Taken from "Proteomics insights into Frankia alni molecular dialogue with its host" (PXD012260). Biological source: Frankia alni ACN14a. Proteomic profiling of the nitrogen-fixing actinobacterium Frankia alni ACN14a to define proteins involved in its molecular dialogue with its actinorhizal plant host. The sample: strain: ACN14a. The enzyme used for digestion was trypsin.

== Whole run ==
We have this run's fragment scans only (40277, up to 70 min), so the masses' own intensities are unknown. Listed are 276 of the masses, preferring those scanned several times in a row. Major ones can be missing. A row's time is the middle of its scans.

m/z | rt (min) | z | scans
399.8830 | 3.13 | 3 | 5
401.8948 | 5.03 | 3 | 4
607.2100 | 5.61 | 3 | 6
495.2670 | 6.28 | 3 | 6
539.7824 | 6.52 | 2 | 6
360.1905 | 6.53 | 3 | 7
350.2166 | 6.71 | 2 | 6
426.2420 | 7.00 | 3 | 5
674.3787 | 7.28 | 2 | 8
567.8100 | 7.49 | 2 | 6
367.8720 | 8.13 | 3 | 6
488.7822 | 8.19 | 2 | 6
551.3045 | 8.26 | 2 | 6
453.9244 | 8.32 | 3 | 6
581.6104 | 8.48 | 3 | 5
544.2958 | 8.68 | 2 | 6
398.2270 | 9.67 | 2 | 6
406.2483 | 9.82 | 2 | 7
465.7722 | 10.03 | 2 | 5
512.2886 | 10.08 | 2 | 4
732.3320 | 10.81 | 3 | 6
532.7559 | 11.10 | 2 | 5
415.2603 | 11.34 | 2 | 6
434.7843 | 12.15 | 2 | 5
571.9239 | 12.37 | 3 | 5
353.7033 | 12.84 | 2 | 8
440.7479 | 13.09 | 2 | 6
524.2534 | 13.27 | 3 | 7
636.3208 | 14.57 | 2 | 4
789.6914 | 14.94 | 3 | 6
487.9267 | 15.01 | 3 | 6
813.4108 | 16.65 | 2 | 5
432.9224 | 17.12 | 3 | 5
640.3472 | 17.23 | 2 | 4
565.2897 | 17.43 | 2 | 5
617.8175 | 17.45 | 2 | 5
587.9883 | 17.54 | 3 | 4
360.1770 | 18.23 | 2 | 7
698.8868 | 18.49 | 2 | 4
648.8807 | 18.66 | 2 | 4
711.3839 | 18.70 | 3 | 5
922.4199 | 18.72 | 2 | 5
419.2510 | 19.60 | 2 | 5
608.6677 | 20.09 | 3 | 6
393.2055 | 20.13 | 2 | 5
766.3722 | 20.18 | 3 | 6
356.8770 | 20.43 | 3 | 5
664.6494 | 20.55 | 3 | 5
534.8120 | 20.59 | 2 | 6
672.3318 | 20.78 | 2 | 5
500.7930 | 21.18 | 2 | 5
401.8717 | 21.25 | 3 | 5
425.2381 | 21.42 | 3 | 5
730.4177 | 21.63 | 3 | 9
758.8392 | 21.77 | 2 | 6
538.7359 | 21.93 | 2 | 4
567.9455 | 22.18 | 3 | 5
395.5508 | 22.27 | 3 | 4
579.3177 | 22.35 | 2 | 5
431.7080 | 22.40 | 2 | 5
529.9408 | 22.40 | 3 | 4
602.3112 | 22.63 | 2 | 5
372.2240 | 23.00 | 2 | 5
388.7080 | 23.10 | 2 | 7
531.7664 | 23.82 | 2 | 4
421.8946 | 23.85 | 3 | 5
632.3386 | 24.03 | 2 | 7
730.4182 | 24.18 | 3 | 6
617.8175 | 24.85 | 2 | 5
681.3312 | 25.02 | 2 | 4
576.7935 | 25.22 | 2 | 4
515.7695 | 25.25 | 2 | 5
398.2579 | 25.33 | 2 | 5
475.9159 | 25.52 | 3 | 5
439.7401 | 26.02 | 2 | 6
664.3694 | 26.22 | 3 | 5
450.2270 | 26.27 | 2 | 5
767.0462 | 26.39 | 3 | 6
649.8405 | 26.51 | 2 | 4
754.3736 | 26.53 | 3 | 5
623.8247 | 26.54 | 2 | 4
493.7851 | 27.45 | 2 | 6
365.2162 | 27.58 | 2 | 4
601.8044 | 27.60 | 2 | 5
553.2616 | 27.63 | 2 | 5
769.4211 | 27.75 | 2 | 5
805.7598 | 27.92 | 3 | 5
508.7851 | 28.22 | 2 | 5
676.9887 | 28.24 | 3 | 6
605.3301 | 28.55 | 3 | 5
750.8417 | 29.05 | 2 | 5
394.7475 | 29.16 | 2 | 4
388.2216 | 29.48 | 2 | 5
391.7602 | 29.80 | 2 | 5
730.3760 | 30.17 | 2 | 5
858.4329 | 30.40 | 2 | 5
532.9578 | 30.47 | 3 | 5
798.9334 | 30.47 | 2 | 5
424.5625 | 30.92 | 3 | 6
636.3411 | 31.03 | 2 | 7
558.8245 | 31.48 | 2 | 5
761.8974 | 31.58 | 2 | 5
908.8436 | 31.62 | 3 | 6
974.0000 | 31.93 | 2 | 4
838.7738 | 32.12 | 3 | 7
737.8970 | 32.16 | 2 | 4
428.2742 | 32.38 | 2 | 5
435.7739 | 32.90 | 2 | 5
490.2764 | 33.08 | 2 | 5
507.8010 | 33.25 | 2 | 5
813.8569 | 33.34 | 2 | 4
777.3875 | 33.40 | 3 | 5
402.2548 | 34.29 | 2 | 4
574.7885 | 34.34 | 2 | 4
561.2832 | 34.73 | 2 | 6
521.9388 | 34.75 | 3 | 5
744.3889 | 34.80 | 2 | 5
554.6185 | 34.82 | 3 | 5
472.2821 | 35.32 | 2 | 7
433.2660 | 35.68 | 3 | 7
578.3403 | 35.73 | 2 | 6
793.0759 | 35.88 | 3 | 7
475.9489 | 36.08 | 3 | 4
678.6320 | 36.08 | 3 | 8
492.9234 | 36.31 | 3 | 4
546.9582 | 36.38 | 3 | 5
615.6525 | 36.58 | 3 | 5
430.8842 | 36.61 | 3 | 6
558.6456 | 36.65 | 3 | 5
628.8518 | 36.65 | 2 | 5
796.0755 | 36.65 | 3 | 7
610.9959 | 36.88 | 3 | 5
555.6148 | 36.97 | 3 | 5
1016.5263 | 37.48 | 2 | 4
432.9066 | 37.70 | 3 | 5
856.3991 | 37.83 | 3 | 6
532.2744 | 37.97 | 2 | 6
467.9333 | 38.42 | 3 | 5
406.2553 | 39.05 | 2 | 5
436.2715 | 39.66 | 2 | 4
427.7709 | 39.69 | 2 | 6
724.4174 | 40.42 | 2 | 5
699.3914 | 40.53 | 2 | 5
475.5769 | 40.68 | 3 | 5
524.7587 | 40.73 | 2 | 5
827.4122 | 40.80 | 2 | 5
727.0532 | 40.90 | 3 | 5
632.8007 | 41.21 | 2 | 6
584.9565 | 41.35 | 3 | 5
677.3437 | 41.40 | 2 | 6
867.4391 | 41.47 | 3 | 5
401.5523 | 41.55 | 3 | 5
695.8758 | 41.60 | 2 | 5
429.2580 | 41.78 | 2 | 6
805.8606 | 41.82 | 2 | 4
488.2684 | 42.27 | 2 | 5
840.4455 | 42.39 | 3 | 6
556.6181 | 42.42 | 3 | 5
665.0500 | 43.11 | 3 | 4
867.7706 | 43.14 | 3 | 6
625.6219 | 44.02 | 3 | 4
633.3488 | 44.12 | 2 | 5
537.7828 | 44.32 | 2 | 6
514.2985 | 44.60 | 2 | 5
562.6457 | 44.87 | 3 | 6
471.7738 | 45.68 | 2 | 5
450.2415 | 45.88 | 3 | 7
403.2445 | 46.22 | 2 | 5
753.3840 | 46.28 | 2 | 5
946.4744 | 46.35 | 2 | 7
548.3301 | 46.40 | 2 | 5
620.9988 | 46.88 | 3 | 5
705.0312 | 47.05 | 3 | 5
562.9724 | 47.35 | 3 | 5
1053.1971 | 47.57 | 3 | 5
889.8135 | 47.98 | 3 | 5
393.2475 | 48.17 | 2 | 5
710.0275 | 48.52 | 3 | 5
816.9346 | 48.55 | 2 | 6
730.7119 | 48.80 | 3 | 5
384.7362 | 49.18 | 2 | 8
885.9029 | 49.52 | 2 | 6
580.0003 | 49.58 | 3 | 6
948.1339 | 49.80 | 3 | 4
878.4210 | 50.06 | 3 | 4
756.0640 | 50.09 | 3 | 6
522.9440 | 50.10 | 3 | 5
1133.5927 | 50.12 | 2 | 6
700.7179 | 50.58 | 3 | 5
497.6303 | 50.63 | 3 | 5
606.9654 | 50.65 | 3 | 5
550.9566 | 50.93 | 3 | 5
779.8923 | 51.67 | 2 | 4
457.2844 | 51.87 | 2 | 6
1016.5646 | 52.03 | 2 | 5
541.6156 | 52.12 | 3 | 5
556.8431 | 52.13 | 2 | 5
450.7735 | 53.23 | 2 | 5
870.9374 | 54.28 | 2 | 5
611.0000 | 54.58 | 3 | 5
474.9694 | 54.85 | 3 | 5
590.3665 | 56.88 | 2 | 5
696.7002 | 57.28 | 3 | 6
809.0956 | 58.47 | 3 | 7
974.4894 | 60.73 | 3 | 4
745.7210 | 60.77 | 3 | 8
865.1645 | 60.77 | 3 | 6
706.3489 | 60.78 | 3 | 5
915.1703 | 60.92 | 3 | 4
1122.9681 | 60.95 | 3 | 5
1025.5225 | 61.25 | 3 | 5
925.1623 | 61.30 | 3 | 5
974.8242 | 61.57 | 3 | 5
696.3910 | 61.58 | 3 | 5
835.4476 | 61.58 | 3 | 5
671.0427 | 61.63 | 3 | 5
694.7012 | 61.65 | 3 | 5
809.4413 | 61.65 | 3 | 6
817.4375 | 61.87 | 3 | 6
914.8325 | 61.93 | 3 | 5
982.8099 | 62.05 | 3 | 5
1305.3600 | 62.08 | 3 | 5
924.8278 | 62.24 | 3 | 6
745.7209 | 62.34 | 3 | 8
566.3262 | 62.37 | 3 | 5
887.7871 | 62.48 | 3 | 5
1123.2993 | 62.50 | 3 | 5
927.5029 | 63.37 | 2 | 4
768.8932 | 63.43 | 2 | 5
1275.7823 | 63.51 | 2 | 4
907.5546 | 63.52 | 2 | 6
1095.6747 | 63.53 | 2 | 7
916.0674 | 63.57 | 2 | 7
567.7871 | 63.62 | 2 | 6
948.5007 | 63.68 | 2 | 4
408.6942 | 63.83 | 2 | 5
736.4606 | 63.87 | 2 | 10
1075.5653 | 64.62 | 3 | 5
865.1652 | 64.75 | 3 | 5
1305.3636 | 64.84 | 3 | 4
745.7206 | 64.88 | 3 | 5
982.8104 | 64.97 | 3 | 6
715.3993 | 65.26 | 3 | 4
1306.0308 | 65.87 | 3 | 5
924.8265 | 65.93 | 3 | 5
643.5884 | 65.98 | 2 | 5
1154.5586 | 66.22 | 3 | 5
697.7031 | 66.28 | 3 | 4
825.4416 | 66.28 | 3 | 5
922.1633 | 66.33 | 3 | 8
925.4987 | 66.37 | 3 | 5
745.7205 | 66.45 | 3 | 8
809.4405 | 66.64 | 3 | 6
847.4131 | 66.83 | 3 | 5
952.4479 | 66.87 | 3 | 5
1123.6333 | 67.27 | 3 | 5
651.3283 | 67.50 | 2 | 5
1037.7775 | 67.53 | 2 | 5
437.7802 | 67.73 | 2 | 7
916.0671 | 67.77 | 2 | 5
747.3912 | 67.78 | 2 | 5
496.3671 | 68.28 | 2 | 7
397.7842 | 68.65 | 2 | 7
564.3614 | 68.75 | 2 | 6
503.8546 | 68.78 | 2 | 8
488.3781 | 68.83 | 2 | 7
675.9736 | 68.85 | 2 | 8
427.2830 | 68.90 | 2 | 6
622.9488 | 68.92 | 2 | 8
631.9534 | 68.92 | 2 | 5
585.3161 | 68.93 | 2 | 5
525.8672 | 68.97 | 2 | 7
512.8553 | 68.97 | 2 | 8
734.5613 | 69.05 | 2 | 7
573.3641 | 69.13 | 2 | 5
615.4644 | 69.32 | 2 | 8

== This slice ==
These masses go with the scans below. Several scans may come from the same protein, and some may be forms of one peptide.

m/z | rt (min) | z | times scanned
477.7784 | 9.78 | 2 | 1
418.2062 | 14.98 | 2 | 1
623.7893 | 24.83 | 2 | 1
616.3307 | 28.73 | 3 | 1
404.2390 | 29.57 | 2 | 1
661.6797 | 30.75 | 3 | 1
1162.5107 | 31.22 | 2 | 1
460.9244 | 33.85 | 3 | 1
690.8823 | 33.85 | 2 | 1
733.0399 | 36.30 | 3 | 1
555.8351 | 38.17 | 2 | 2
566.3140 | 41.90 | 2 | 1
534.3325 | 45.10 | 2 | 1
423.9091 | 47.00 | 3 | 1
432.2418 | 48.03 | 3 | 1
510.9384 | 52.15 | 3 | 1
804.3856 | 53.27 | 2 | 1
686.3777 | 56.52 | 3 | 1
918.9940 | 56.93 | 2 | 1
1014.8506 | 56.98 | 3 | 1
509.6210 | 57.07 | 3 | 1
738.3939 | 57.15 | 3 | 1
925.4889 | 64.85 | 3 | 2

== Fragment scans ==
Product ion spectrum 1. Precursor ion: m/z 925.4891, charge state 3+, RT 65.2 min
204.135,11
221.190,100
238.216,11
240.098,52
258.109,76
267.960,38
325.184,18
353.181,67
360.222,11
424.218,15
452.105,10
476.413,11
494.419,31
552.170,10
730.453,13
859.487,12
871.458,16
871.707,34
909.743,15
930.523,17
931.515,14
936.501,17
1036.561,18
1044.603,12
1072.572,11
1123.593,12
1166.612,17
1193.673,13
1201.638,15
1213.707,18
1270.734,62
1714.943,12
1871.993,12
Plausible peptides: unassigned

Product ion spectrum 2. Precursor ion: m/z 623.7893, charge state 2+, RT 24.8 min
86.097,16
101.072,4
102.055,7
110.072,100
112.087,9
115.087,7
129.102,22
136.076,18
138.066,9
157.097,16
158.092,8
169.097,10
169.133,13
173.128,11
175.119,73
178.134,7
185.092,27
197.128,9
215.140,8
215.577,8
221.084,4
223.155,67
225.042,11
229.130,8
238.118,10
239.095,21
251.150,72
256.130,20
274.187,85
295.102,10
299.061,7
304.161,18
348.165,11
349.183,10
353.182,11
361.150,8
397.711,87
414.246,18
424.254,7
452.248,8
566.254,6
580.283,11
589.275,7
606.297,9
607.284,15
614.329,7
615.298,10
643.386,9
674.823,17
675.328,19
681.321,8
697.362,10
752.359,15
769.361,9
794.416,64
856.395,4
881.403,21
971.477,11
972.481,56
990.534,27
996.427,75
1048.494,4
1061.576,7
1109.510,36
Plausible peptides:
  HLDEAFTEER (99%)
Protein: Amine oxidase domain-containing protein (FRAAL6721, Q0RB44)
Peak assignments:
Imm-L/I	86.10
Imm-E	102.06
Imm-H	110.07
Imm-R-NH3	112.09
y1-NH3	158.09
y1	175.12
a2	223.16
b2	251.15
y2	304.16
b3-H2O	348.17
b5	566.25
y5	681.32
y6	752.36
y7	881.40
y8	996.43
y9	1109.51
Further peaks fit a co-eluting peptide: SPAPVPPADAPAR/2 at m/z 623.34, with b2 185.09, b3 256.13, b4 353.18, y4 414.25, b5 452.25, y7 697.36, y8 794.42, y10 990.53, y11 1061.58

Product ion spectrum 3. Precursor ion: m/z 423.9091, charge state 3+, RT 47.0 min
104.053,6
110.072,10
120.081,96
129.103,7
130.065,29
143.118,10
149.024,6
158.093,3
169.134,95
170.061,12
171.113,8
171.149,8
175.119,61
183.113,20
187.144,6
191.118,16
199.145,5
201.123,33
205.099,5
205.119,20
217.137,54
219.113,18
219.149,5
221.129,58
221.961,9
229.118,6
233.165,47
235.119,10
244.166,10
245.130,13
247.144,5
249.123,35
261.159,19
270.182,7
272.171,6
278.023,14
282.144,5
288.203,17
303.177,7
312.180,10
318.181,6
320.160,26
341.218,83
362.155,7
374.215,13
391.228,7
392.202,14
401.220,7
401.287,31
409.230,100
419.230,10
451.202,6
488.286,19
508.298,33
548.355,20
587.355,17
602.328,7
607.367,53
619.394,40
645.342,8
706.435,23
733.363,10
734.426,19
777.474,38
Plausible peptides:
  LMTFAVVVPHR (99%)
Protein: Luciferase-like domain-containing protein (FRAAL3964, Q0RIR0)
Peak assignments:
Imm-M	104.05
Imm-H	110.07
Imm-F	120.08
y1-NH3	158.09
y1	175.12
y3++	205.12
a2	217.14
b2	245.13
internal-AVV	270.18
y2	312.18
a3	318.18
internal-TFA	320.16
y3-NH3	392.20
y3	409.23
internal-TFAV	419.23
internal-MTFA	451.20
y4	508.30
y5	607.37
b6-H2O	645.34
y6	706.44
y7	777.47

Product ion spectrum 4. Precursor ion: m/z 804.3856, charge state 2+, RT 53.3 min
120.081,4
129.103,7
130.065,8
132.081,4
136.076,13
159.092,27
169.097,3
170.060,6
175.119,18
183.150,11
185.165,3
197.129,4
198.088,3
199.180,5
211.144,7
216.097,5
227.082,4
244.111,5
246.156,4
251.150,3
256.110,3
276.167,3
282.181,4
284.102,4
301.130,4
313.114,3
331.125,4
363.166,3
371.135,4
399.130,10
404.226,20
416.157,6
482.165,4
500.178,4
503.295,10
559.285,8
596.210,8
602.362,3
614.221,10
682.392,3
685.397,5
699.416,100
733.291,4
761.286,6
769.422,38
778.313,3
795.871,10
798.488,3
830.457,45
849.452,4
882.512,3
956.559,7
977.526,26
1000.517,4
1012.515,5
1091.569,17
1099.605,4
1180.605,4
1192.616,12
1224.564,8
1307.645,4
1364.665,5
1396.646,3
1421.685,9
Plausible peptides:
  WGGDTNFMPVVGATR (99%)
Protein: HIT domain-containing protein (FRAAL2130, Q0RNV7)
Peak assignments:
Imm-F	120.08
Imm-W	159.09
y1	175.12
internal-PV	197.13
internal-TN-H2O	198.09
internal-TN	216.10
b2	244.11
y2	276.17
b3	301.13
internal-DTN-H2O	313.11
internal-DTN	331.13
internal-TNF	363.17
y4	404.23
b4	416.16
y5	503.30
y6	602.36
b6-NH3	614.22
y7-NH3	682.39
y7	699.42
b7-NH3	761.29
b7	778.31
precursor-NH3++	795.87
y8	830.46
y9	977.53
y10	1091.57
y11	1192.62
y12	1307.65
y13	1364.67
y14	1421.69

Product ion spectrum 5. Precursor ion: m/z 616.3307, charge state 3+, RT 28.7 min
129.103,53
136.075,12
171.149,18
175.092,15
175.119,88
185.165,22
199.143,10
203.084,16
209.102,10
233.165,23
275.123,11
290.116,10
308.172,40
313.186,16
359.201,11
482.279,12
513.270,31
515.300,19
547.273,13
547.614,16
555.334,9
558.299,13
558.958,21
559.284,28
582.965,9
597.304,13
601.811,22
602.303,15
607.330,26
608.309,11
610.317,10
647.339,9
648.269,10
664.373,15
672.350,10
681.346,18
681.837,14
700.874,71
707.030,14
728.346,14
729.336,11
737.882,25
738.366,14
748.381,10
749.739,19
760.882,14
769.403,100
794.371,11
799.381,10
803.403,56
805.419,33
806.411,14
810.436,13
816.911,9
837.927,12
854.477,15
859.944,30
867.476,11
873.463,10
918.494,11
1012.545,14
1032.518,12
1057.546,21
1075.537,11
Plausible peptides:
  KLMLNTVNTDADRVTR (90%)
Protein: histidine kinase (FRAAL5212, Q0RFA2)
Peak assignments:
y1	175.12
y6++	359.20
y12++	681.35
y13++	737.88
y14++	803.40
y15++	859.94

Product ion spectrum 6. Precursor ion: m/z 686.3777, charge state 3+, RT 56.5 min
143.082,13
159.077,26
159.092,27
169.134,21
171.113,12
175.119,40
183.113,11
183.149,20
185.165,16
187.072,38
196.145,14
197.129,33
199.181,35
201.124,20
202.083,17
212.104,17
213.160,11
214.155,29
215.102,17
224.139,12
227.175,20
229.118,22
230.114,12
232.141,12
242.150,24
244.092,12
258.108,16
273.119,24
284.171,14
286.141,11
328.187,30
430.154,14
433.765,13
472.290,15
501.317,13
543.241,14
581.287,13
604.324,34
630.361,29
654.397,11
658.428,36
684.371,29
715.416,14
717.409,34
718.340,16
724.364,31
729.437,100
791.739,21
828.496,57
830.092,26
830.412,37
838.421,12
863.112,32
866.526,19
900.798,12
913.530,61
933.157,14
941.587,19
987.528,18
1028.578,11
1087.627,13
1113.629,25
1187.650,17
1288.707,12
Plausible peptides:
  VDILLQGETVDAFSAIVHK selected as M+2 (60%)
Protein: Elongation factor 4 (lepA, Q0RP81), if the peptide is right
Peak assignments:
b2	215.10
y2	284.17
b3	328.19
y6	654.40
y9	987.53
y11	1187.65

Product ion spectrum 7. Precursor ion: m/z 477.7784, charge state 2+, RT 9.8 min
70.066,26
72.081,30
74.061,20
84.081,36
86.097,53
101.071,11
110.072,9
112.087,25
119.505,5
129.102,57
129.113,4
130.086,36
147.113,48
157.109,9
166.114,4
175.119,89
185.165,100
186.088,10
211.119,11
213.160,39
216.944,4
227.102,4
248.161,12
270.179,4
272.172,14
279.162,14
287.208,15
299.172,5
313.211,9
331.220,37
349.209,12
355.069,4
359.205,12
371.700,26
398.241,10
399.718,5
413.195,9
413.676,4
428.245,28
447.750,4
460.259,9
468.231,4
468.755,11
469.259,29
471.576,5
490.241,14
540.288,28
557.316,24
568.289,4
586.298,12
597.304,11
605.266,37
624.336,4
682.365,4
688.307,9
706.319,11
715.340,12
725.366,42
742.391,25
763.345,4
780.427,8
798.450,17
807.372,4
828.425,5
Plausible peptides:
  VIGQPERR (99%)
Protein: histidine kinase (FRAAL5212, Q0RFA2)
Peak assignments:
Imm-P	70.07
Imm-V	72.08
Imm-L/I	86.10
Imm-Q	101.07
Imm-R-NH3	112.09
Imm-R	129.11
y1-H2O	157.11
y1	175.12
a2	185.17
internal-GQ	186.09
b2	213.16
internal-PE	227.10
b3	270.18
y4++	279.16
internal-IGQ	299.17
y2-H2O	313.21
y2	331.22
y6++	371.70
b4	398.24
y7++	428.25
y3	460.26
precursor-NH3++	469.26
y4-NH3	540.29
y4	557.32
b6	624.34
y6-NH3	725.37
y6	742.39
b7	780.43

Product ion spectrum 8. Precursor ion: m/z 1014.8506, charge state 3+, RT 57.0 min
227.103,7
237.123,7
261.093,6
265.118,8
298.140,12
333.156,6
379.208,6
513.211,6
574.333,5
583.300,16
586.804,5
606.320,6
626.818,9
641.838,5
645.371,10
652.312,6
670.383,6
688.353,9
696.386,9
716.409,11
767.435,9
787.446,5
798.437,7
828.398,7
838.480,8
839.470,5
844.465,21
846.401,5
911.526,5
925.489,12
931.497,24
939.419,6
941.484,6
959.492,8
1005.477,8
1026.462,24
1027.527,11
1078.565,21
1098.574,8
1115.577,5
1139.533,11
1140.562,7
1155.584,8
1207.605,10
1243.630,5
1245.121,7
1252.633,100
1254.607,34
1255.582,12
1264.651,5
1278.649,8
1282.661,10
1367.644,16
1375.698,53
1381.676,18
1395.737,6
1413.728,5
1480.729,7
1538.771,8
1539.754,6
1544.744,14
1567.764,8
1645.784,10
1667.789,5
Plausible peptides:
  EALDKLQLNDAALTYEPETSAALGFGFR selected as M+2 (99%)
Protein: Elongation factor 4 (lepA, Q0RP81)
Peak assignments:
y3	379.21
y5	583.30
b11++	606.32
y12++	626.82
b12++	641.84
b6	670.38
y6	696.39
y7	767.44
b7	798.44
b8	911.53
y9	925.49
y11	1155.58
y12	1252.63
b12-H2O	1264.65
b12	1282.66
y13	1381.68
b13	1395.74
y14	1544.74
y15	1645.78

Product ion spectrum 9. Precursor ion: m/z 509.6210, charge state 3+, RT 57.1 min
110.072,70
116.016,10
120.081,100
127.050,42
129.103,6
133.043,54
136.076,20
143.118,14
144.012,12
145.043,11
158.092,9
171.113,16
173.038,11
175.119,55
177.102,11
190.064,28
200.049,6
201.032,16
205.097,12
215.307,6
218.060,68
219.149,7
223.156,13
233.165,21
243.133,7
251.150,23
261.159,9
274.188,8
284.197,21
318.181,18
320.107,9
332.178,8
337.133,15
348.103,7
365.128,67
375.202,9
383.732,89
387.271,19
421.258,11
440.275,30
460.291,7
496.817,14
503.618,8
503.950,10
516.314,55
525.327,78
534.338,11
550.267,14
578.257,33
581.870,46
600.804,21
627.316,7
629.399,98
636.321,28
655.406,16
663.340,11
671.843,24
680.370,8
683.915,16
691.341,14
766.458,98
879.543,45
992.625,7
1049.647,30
Plausible peptides:
  C[Carbamidomethyl]GFLGLLHLEIVR (99%)
Protein: Elongation factor 4 (lepA, Q0RP81)
Peak assignments:
Imm-H	110.07
Imm-F	120.08
a1	133.04
internal-LG-CO	143.12
y1-NH3	158.09
internal-LG	171.11
y1	175.12
internal-GF-CO	177.10
a2	190.06
b2-H2O	200.05
internal-GF	205.10
b2	218.06
internal-LH-CO	223.16
internal-FL-CO	233.17
internal-LE	243.13
internal-LH	251.15
internal-FL	261.16
y2	274.19
internal-LGL	284.20
internal-GFL	318.18
a3	337.13
b3	365.13
internal-GFLG	375.20
y6++	383.73
y3	387.27
internal-GLLH	421.26
y7++	440.28
y8++	496.82
precursor-H2O+++	503.62
precursor-NH3+++	503.95
y4	516.31
y9++	525.33
y10++	581.87
y5	629.40
y11++	655.41
y12++	683.92
y6	766.46
y7	879.54
y8	992.63
y9	1049.65

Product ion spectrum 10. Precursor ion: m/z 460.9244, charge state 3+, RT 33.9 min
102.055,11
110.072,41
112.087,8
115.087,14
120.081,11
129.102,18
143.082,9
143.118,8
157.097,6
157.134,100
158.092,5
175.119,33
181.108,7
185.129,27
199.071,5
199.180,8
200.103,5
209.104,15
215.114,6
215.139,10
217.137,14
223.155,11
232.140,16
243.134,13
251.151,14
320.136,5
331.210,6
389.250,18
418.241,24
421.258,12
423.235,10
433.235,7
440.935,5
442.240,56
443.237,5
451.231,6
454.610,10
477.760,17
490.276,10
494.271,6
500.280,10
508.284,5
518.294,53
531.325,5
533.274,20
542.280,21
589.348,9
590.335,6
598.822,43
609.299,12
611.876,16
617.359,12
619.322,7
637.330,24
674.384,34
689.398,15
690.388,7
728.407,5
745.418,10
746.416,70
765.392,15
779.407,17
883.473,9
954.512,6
Plausible peptides:
  ALIEAHGGTISVGR (99%)
Protein: histidine kinase (FRAAL5212, Q0RFA2)
Peak assignments:
Imm-E	102.06
Imm-H	110.07
Imm-R-NH3	112.09
internal-VG-CO	129.10
internal-VG	157.10
a2	157.13
y1-NH3	158.09
y1	175.12
internal-AH-CO	181.11
b2	185.13
internal-AH	209.10
y2-NH3	215.11
internal-TI	215.14
y2	232.14
internal-IE	243.13
y3	331.21
y4	418.24
y9-H2O++	433.24
y9++	442.24
internal-IEAH	451.23
y10++	477.76
y5	531.33
y11-H2O++	533.27
y11++	542.28
y12++	598.82
y7	689.40
y8-H2O	728.41
y8	746.42
y9	883.47
y10	954.51

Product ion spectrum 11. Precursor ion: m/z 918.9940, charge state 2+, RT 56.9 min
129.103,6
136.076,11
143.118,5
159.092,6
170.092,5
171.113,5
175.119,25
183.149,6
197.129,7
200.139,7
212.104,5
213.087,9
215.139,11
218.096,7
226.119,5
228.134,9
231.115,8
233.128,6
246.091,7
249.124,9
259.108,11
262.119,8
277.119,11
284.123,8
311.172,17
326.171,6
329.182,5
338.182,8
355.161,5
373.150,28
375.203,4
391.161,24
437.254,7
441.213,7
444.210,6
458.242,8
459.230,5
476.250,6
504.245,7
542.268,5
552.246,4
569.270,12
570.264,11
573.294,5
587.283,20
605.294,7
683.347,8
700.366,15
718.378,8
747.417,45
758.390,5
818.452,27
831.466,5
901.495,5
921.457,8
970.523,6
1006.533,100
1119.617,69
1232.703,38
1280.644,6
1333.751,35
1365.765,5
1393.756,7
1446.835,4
Plausible peptides:
  EFNLTLISTAPNVVYR (99%)
Protein: Elongation factor 4 (lepA, Q0RP81)
Peak assignments:
Imm-Y	136.08
y1	175.12
internal-LT-H2O	197.13
internal-NL-CO	200.14
internal-PN	212.10
internal-LT	215.14
internal-NL	228.13
a2	249.12
b2-H2O	259.11
internal-FN	262.12
b2	277.12
internal-PNV	311.17
internal-NLT	329.18
y2	338.18
b3-H2O	373.15
internal-FNL	375.20
b3	391.16
y3	437.25
a4	476.25
b4	504.25
b5-H2O	587.28
b5	605.29
b6-H2O	700.37
b6	718.38
y6	747.42
y7	818.45
b7	831.47
y8-H2O	901.50
y9	1006.53
y10	1119.62
y11	1232.70
y12	1333.75
y13	1446.84

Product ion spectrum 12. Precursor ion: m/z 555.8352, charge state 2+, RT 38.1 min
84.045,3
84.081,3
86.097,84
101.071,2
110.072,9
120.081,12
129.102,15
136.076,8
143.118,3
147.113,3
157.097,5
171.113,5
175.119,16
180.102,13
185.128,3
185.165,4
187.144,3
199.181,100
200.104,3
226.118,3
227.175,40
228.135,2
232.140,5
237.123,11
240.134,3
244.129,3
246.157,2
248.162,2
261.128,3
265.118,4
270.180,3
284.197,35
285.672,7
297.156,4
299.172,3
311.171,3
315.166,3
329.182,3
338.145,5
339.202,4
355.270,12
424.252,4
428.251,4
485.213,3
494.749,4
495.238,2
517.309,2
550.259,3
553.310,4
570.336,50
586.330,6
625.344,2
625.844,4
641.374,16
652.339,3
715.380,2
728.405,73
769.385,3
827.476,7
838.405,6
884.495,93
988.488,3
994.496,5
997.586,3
Plausible peptides:
  LIGVSAPAAVGR (99%)
Protein: histidine kinase (FRAAL5212, Q0RFA2)
Peak assignments:
Imm-L/I	86.10
internal-GV-CO	129.10
internal-IG-CO	143.12
internal-GV	157.10
internal-IG	171.11
y1	175.12
a2	199.18
internal-GVS-H2O	226.12
b2	227.18
internal-AVG	228.14
y2	232.14
internal-APA	240.13
internal-GVS	244.13
internal-IGV	270.18
b3	284.20
y6++	285.67
internal-AAVG	299.17
internal-APAA	311.17
internal-GVSA	315.17
internal-PAAV	339.20
y6-NH3	553.31
y6	570.34
y7	641.37
y8	728.41
y9	827.48
y10	884.50
y11	997.59

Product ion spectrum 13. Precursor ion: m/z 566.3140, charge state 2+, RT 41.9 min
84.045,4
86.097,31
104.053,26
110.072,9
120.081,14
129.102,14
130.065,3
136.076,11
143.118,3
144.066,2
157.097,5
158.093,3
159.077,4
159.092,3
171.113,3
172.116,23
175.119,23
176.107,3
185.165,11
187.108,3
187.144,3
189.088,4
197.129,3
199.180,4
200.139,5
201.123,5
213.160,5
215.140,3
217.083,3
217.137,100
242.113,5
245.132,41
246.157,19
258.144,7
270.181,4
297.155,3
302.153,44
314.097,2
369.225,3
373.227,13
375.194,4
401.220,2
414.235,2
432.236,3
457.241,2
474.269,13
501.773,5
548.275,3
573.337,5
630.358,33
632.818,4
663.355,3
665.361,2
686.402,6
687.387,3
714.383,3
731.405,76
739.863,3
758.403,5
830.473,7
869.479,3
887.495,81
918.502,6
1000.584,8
Plausible peptides:
  MLGVTGVVEAR (99%)
Protein: Elongation factor 4 (lepA, Q0RP81)
Peak assignments:
Imm-E-H2O	84.05
Imm-L/I	86.10
Imm-M	104.05
internal-GV-CO	129.10
internal-LG-CO	143.12
internal-GV	157.10
y1-NH3	158.09
internal-TG	159.08
internal-LG	171.11
y1	175.12
internal-VT	201.12
a2	217.14
b2	245.13
y2	246.16
internal-GVT	258.14
internal-LGV	270.18
b3	302.15
a4	373.23
y3	375.19
b4	401.22
y4-NH3	457.24
y4	474.27
y5	573.34
y6	630.36
y7-NH3	714.38
y7	731.41
y8	830.47
y9-H2O	869.48
y9	887.50
y10	1000.58

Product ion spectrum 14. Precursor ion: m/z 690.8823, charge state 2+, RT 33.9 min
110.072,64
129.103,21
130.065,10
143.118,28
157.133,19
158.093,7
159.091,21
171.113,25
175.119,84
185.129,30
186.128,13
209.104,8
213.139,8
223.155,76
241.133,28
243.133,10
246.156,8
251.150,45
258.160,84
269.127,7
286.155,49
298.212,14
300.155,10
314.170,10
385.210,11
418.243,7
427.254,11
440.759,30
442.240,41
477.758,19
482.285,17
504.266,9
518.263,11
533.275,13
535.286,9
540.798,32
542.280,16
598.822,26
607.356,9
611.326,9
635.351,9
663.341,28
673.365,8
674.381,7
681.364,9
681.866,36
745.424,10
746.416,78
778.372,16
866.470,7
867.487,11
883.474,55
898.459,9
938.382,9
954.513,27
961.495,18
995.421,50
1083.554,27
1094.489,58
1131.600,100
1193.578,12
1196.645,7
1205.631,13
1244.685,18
The same neutral mass as scan 10, in a different charge state and at about the same time. The peaks in common include scan 10's y4, y8, y9, y9++, y10, y10++, y11++ and y12++.
Plausible peptides:
  ALIEAHGGTISVGR (99%)
Protein: histidine kinase (FRAAL5212, Q0RFA2)
Peak assignments:
Imm-H	110.07
a2	157.13
y1-NH3	158.09
y1	175.12
b2	185.13
internal-AH	209.10
internal-IE	243.13
b3	298.21
internal-IEA	314.17
y4	418.24
b4	427.25
y9++	442.24
y10++	477.76
y11-H2O++	533.28
y11++	542.28
y12++	598.82
a6	607.36
b6	635.35
y8	746.42
y9	883.47
y10	954.51
y11	1083.55
y12	1196.65
Further peaks fit a co-eluting peptide: WVVGC[Carbamidomethyl]DGASSSVR/2 at m/z 690.32, with b2 286.16, y5 535.29, y7 663.34, y8 778.37, y10 995.42, y11 1094.49

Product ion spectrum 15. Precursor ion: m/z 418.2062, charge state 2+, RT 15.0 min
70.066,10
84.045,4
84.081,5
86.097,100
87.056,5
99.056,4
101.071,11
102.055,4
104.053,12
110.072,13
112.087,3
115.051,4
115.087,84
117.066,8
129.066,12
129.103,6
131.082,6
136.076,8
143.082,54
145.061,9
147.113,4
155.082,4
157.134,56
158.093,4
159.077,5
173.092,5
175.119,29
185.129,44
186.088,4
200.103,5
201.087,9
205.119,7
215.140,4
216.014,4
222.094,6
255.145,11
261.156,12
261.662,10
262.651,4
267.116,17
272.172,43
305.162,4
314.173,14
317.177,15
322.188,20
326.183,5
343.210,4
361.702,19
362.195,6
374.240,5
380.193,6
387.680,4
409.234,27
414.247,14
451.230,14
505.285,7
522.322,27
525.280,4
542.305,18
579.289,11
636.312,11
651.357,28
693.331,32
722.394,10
Plausible peptides:
  AAGGGAEFR (99%)
Protein: histidine kinase (FRAAL5212, Q0RFA2)
Peak assignments:
Imm-E-H2O	84.05
Imm-E	102.06
Imm-R-NH3	112.09
a2	115.09
b2	143.08
y1-NH3	158.09
y1	175.12
internal-AGG	186.09
b3	200.10
y2-NH3	305.16
y2	322.19
y3	451.23
y5	579.29
y6	636.31
y7	693.33
Further peaks fit a co-eluting peptide: LAEIHPR/2 at m/z 418.24, with b2 185.13, y2 272.17, b3 314.17, y3 409.23, y5 651.36, y6 722.39

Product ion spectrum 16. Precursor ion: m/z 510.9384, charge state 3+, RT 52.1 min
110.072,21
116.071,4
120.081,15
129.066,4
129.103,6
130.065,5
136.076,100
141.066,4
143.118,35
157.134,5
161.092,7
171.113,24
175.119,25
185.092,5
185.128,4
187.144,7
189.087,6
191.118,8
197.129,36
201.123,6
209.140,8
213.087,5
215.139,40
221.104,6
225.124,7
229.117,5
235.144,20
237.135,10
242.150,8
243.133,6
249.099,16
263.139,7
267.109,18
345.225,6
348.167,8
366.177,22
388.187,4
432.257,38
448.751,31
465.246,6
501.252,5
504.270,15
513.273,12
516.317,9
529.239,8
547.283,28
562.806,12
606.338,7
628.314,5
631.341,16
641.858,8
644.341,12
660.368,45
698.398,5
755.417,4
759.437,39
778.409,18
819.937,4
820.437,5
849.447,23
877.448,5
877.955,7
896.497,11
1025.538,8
Plausible peptides: not identified
Part of the spectrum fits: GLAFDELVR/2 at m/z 510.28, with b2 171.11, y1 175.12, b3 242.15, y4 516.32, y5 631.34, y6 778.41, y7 849.45

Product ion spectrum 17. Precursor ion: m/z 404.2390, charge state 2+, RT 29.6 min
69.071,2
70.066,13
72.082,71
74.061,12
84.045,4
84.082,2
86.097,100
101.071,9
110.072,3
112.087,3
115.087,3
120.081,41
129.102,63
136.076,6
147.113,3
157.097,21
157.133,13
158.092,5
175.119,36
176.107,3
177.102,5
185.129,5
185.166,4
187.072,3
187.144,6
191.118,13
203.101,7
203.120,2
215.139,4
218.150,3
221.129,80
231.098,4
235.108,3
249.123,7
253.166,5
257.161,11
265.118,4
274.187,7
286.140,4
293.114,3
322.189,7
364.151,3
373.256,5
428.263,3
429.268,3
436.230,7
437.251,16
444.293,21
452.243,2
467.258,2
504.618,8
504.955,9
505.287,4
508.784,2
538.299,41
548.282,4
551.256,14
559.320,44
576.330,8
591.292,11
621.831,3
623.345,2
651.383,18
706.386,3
Plausible peptides:
  GVITYVR (99%)
Protein: Elongation factor 4 (lepA, Q0RP81)
Peak assignments:
Imm-V	72.08
Imm-T	74.06
Imm-L/I	86.10
Imm-R-NH3	112.09
a2	129.10
Imm-Y	136.08
b2	157.10
y1-NH3	158.09
y1	175.12
internal-IT-CO	187.14
internal-IT	215.14
y2-NH3	257.16
internal-TY	265.12
y2	274.19
y3	437.25
y4	538.30
y5	651.38
Further peaks fit a co-eluting peptide: TFDAVVR/2 at m/z 404.22, with b2 249.12, b3 364.15, y3 373.26, y4 444.29, y5 559.32, y6 706.39

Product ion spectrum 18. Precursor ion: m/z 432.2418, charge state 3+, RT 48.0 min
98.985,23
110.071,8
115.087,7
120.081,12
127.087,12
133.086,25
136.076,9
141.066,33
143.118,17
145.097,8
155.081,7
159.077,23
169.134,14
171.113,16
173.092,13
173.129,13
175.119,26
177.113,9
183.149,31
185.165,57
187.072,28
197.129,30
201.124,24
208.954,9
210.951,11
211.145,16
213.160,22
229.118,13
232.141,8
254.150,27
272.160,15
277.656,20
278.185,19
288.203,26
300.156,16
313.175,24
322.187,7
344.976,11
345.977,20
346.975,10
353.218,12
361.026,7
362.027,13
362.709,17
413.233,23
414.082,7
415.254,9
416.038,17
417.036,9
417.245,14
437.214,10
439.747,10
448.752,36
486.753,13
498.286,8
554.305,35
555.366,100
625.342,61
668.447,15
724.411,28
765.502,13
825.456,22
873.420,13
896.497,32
Plausible peptides:
  ADLVATVAHELR (99%)
Protein: histidine kinase (FRAAL5212, Q0RFA2)
Peak assignments:
Imm-H	110.07
a2	159.08
y1	175.12
b2	187.07
a3	272.16
y4++	277.66
y2	288.20
b3	300.16
y5++	313.18
y6++	362.71
y7++	413.23
y3	417.25
internal-VAHE	437.21
y8++	448.75
y9++	498.29
y4	554.31
y5	625.34
y6	724.41
y7	825.46
y8	896.50

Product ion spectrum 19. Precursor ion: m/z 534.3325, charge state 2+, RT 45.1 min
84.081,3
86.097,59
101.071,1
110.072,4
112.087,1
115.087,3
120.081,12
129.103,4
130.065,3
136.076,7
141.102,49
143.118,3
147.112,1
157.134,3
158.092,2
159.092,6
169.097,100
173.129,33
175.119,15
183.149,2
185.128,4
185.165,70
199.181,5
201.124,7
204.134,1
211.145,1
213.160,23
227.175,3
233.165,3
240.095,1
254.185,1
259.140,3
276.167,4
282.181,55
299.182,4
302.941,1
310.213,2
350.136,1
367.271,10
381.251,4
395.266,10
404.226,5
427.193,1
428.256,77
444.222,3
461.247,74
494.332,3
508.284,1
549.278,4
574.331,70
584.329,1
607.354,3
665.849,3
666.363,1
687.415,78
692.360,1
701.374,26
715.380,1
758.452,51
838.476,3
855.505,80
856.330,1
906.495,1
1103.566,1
Plausible peptides:
  VLPALLGQTR (99%)
Protein: HIT domain-containing protein (FRAAL2130, Q0RNV7)
Peak assignments:
Imm-L/I	86.10
Imm-Q	101.07
Imm-R-NH3	112.09
internal-PA-CO	141.10
internal-AL-CO	157.13
y1-NH3	158.09
internal-PA	169.10
y1	175.12
internal-LP-CO	183.15
internal-AL	185.13
a2	185.17
internal-LL-CO	199.18
internal-LP	211.15
b2	213.16
internal-LL	227.18
y2-NH3	259.14
y2	276.17
internal-LPA	282.18
b3	310.21
b4	381.25
internal-LPAL	395.27
y3	404.23
y8++	428.26
y4-NH3	444.22
y4	461.25
b5	494.33
y5	574.33
y6	687.42
y7	758.45
y8-NH3	838.48
y8	855.51

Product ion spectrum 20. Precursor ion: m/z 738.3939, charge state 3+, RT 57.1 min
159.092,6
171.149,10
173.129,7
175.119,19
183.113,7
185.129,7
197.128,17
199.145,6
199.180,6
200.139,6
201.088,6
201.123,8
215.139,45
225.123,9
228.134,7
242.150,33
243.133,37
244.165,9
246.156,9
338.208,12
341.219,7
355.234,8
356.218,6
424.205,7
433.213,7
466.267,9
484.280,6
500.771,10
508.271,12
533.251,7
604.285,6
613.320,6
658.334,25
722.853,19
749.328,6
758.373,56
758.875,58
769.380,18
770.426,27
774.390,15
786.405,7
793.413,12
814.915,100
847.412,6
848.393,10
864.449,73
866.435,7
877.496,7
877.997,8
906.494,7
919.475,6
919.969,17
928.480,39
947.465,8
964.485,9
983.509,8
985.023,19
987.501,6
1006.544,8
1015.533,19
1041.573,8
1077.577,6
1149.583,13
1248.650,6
Plausible peptides: unidentified
Part of the spectrum fits: QEGNHTVVVVGGEIDVYTAPK/3 at m/z 738.05, with y2 244.17, y7 793.41, y8 906.49, b9 964.49, y11 1149.58, y12 1248.65

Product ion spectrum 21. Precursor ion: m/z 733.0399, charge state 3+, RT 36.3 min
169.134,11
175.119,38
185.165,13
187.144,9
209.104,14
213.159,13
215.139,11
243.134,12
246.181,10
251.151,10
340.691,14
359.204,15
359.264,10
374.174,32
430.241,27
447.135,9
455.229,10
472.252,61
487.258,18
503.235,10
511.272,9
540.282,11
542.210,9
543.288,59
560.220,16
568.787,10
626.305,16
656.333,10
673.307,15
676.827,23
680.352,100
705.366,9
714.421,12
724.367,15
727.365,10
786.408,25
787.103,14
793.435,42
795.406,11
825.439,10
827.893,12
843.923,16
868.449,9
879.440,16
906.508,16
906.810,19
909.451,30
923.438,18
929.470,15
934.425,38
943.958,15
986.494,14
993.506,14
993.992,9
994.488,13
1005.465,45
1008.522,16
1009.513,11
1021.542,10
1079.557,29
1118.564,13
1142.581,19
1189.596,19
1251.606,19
Plausible peptides:
  RIEEAGYDAIAVNDHLAPSR (99%)
Protein: Luciferase-like domain-containing protein (FRAAL3964, Q0RIR0)
Peak assignments:
y1	175.12
y6++	340.69
y3	359.20
y4	430.24
y8++	455.23
b9++	503.24
y10++	540.28
b6	656.33
precursor-NH3+++	727.37
y7	795.41
b15++	827.89
y8	909.45
b8	934.43
b9	1005.47
y9	1008.52
y10	1079.56
b11	1189.60

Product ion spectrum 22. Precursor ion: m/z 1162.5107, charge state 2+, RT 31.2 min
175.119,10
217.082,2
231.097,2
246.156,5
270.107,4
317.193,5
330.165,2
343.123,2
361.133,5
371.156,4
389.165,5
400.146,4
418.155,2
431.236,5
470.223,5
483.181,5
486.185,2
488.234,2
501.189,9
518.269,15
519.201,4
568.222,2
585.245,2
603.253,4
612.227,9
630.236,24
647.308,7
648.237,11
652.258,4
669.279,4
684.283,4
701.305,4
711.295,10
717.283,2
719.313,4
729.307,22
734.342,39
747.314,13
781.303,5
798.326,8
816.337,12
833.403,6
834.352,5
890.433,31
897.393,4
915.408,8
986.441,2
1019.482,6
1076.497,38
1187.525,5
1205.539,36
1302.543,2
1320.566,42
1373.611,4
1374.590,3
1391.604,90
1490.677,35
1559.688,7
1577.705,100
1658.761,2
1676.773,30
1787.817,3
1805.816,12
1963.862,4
Plausible peptides:
  GSDTGTEVSVADEGEGVSESNAAR (99%)
Protein: histidine kinase (FRAAL5212, Q0RFA2)
Peak assignments:
y1	175.12
internal-DT	217.08
internal-TE	231.10
y2	246.16
y3	317.19
internal-TEV	330.17
b4-H2O	343.12
b4	361.13
internal-TGTE	389.17
b5-H2O	400.15
b5	418.16
y4	431.24
b6-H2O	501.19
y5	518.27
b6	519.20
b7-H2O	630.24
y6	647.31
b8-H2O	729.31
y7	734.34
b8	747.31
b9-H2O	816.34
y8	833.40
b9	834.35
y9	890.43
b10-H2O	915.41
b11-H2O	986.44
y10	1019.48
y11	1076.50
y12-H2O	1187.53
y12	1205.54
y13-H2O	1302.54
y13	1320.57
y14-NH3	1374.59
y14	1391.60
y15	1490.68
y16-H2O	1559.69
y16	1577.71
y17-H2O	1658.76
y17	1676.77
y18-H2O	1787.82
y18	1805.82
y20	1963.86

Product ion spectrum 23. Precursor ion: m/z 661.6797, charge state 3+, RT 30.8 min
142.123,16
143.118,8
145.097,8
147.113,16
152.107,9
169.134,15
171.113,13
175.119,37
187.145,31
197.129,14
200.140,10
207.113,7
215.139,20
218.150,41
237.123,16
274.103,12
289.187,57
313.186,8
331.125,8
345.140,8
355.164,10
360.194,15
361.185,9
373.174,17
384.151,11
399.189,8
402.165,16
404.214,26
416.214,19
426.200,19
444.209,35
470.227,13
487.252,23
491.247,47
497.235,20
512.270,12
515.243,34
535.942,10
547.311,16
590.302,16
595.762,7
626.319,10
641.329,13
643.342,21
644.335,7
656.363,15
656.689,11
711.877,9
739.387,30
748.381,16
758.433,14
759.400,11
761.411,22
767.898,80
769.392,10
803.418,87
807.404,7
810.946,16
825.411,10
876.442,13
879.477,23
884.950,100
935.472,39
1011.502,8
Plausible peptides:
  LTYAGPVHDRDFHVTVR (99%)
Protein: histidine kinase (FRAAL5212, Q0RFA2)
Peak assignments:
y1	175.12
a2	187.15
b2-H2O	197.13
b2	215.14
b3-H2O	360.19
y15+++	590.30
y10++	641.33
y12++	739.39
y6	758.43
y13++	767.90
y14++	803.42
y15-NH3++	876.44
y15++	884.95
y16++	935.47

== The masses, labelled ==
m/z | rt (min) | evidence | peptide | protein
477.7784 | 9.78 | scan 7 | VIGQPERR | histidine kinase (Q0RFA2)
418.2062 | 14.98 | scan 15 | AAGGGAEFR | histidine kinase (Q0RFA2)
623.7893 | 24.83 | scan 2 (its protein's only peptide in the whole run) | HLDEAFTEER | Amine oxidase domain-containing protein (Q0RB44) (rests on one peptide)
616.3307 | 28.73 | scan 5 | KLMLNTVNTDADRVTR | histidine kinase (Q0RFA2)
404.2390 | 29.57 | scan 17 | GVITYVR | lepA
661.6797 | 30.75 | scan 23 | LTYAGPVHDRDFHVTVR | histidine kinase (Q0RFA2)
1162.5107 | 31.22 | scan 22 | GSDTGTEVSVADEGEGVSESNAAR | histidine kinase (Q0RFA2)
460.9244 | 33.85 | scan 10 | ALIEAHGGTISVGR | histidine kinase (Q0RFA2)
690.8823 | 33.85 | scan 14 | ALIEAHGGTISVGR | histidine kinase (Q0RFA2)
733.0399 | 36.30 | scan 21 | RIEEAGYDAIAVNDHLAPSR | Luciferase-like domain-containing protein (Q0RIR0)
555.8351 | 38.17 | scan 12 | LIGVSAPAAVGR | histidine kinase (Q0RFA2)
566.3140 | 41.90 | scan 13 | MLGVTGVVEAR | lepA
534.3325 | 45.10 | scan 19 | VLPALLGQTR | HIT domain-containing protein (Q0RNV7)
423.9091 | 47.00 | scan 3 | LMTFAVVVPHR | Luciferase-like domain-containing protein (Q0RIR0)
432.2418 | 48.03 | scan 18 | ADLVATVAHELR | histidine kinase (Q0RFA2)
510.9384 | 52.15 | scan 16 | not assigned | -
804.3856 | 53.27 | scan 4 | WGGDTNFMPVVGATR | HIT domain-containing protein (Q0RNV7)
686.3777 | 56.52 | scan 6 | VDILLQGETVDAFSAIVHK selected as M+2 (uncertain) | lepA, if the peptide is right
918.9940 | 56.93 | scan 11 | EFNLTLISTAPNVVYR | lepA
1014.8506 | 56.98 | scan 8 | EALDKLQLNDAALTYEPETSAALGFGFR selected as M+2 | lepA
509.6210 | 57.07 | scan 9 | C[Carbamidomethyl]GFLGLLHLEIVR | lepA
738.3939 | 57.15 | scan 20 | not assigned | -
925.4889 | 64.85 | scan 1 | not assigned | -

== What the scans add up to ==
- Scans 3 and 21: 2 peptides of Luciferase-like domain-containing protein (FRAAL3964, Q0RIR0). These scans cover residues 22-41 and 70-80 of its 302 residues.
- Scans 4 and 19: 2 peptides of HIT domain-containing protein (FRAAL2130, Q0RNV7). These scans cover residues 119-143 of its 168 residues.
- Scans 5, 7, 10, 12, 14, 15, 18, 22 and 23: 8 peptides of histidine kinase (FRAAL5212, Q0RFA2). These scans cover residues 66-77, 106-130, 159-170, 196-211, 301-324 and 348-370 of its 381 residues.
- Scans 8, 9, 11, 13 and 17: 5 peptides of Elongation factor 4 (lepA, Q0RP81). These scans cover residues 36-46, 217-223, 324-364 and 370-385 of its 615 residues. Scan 6 may belong here too.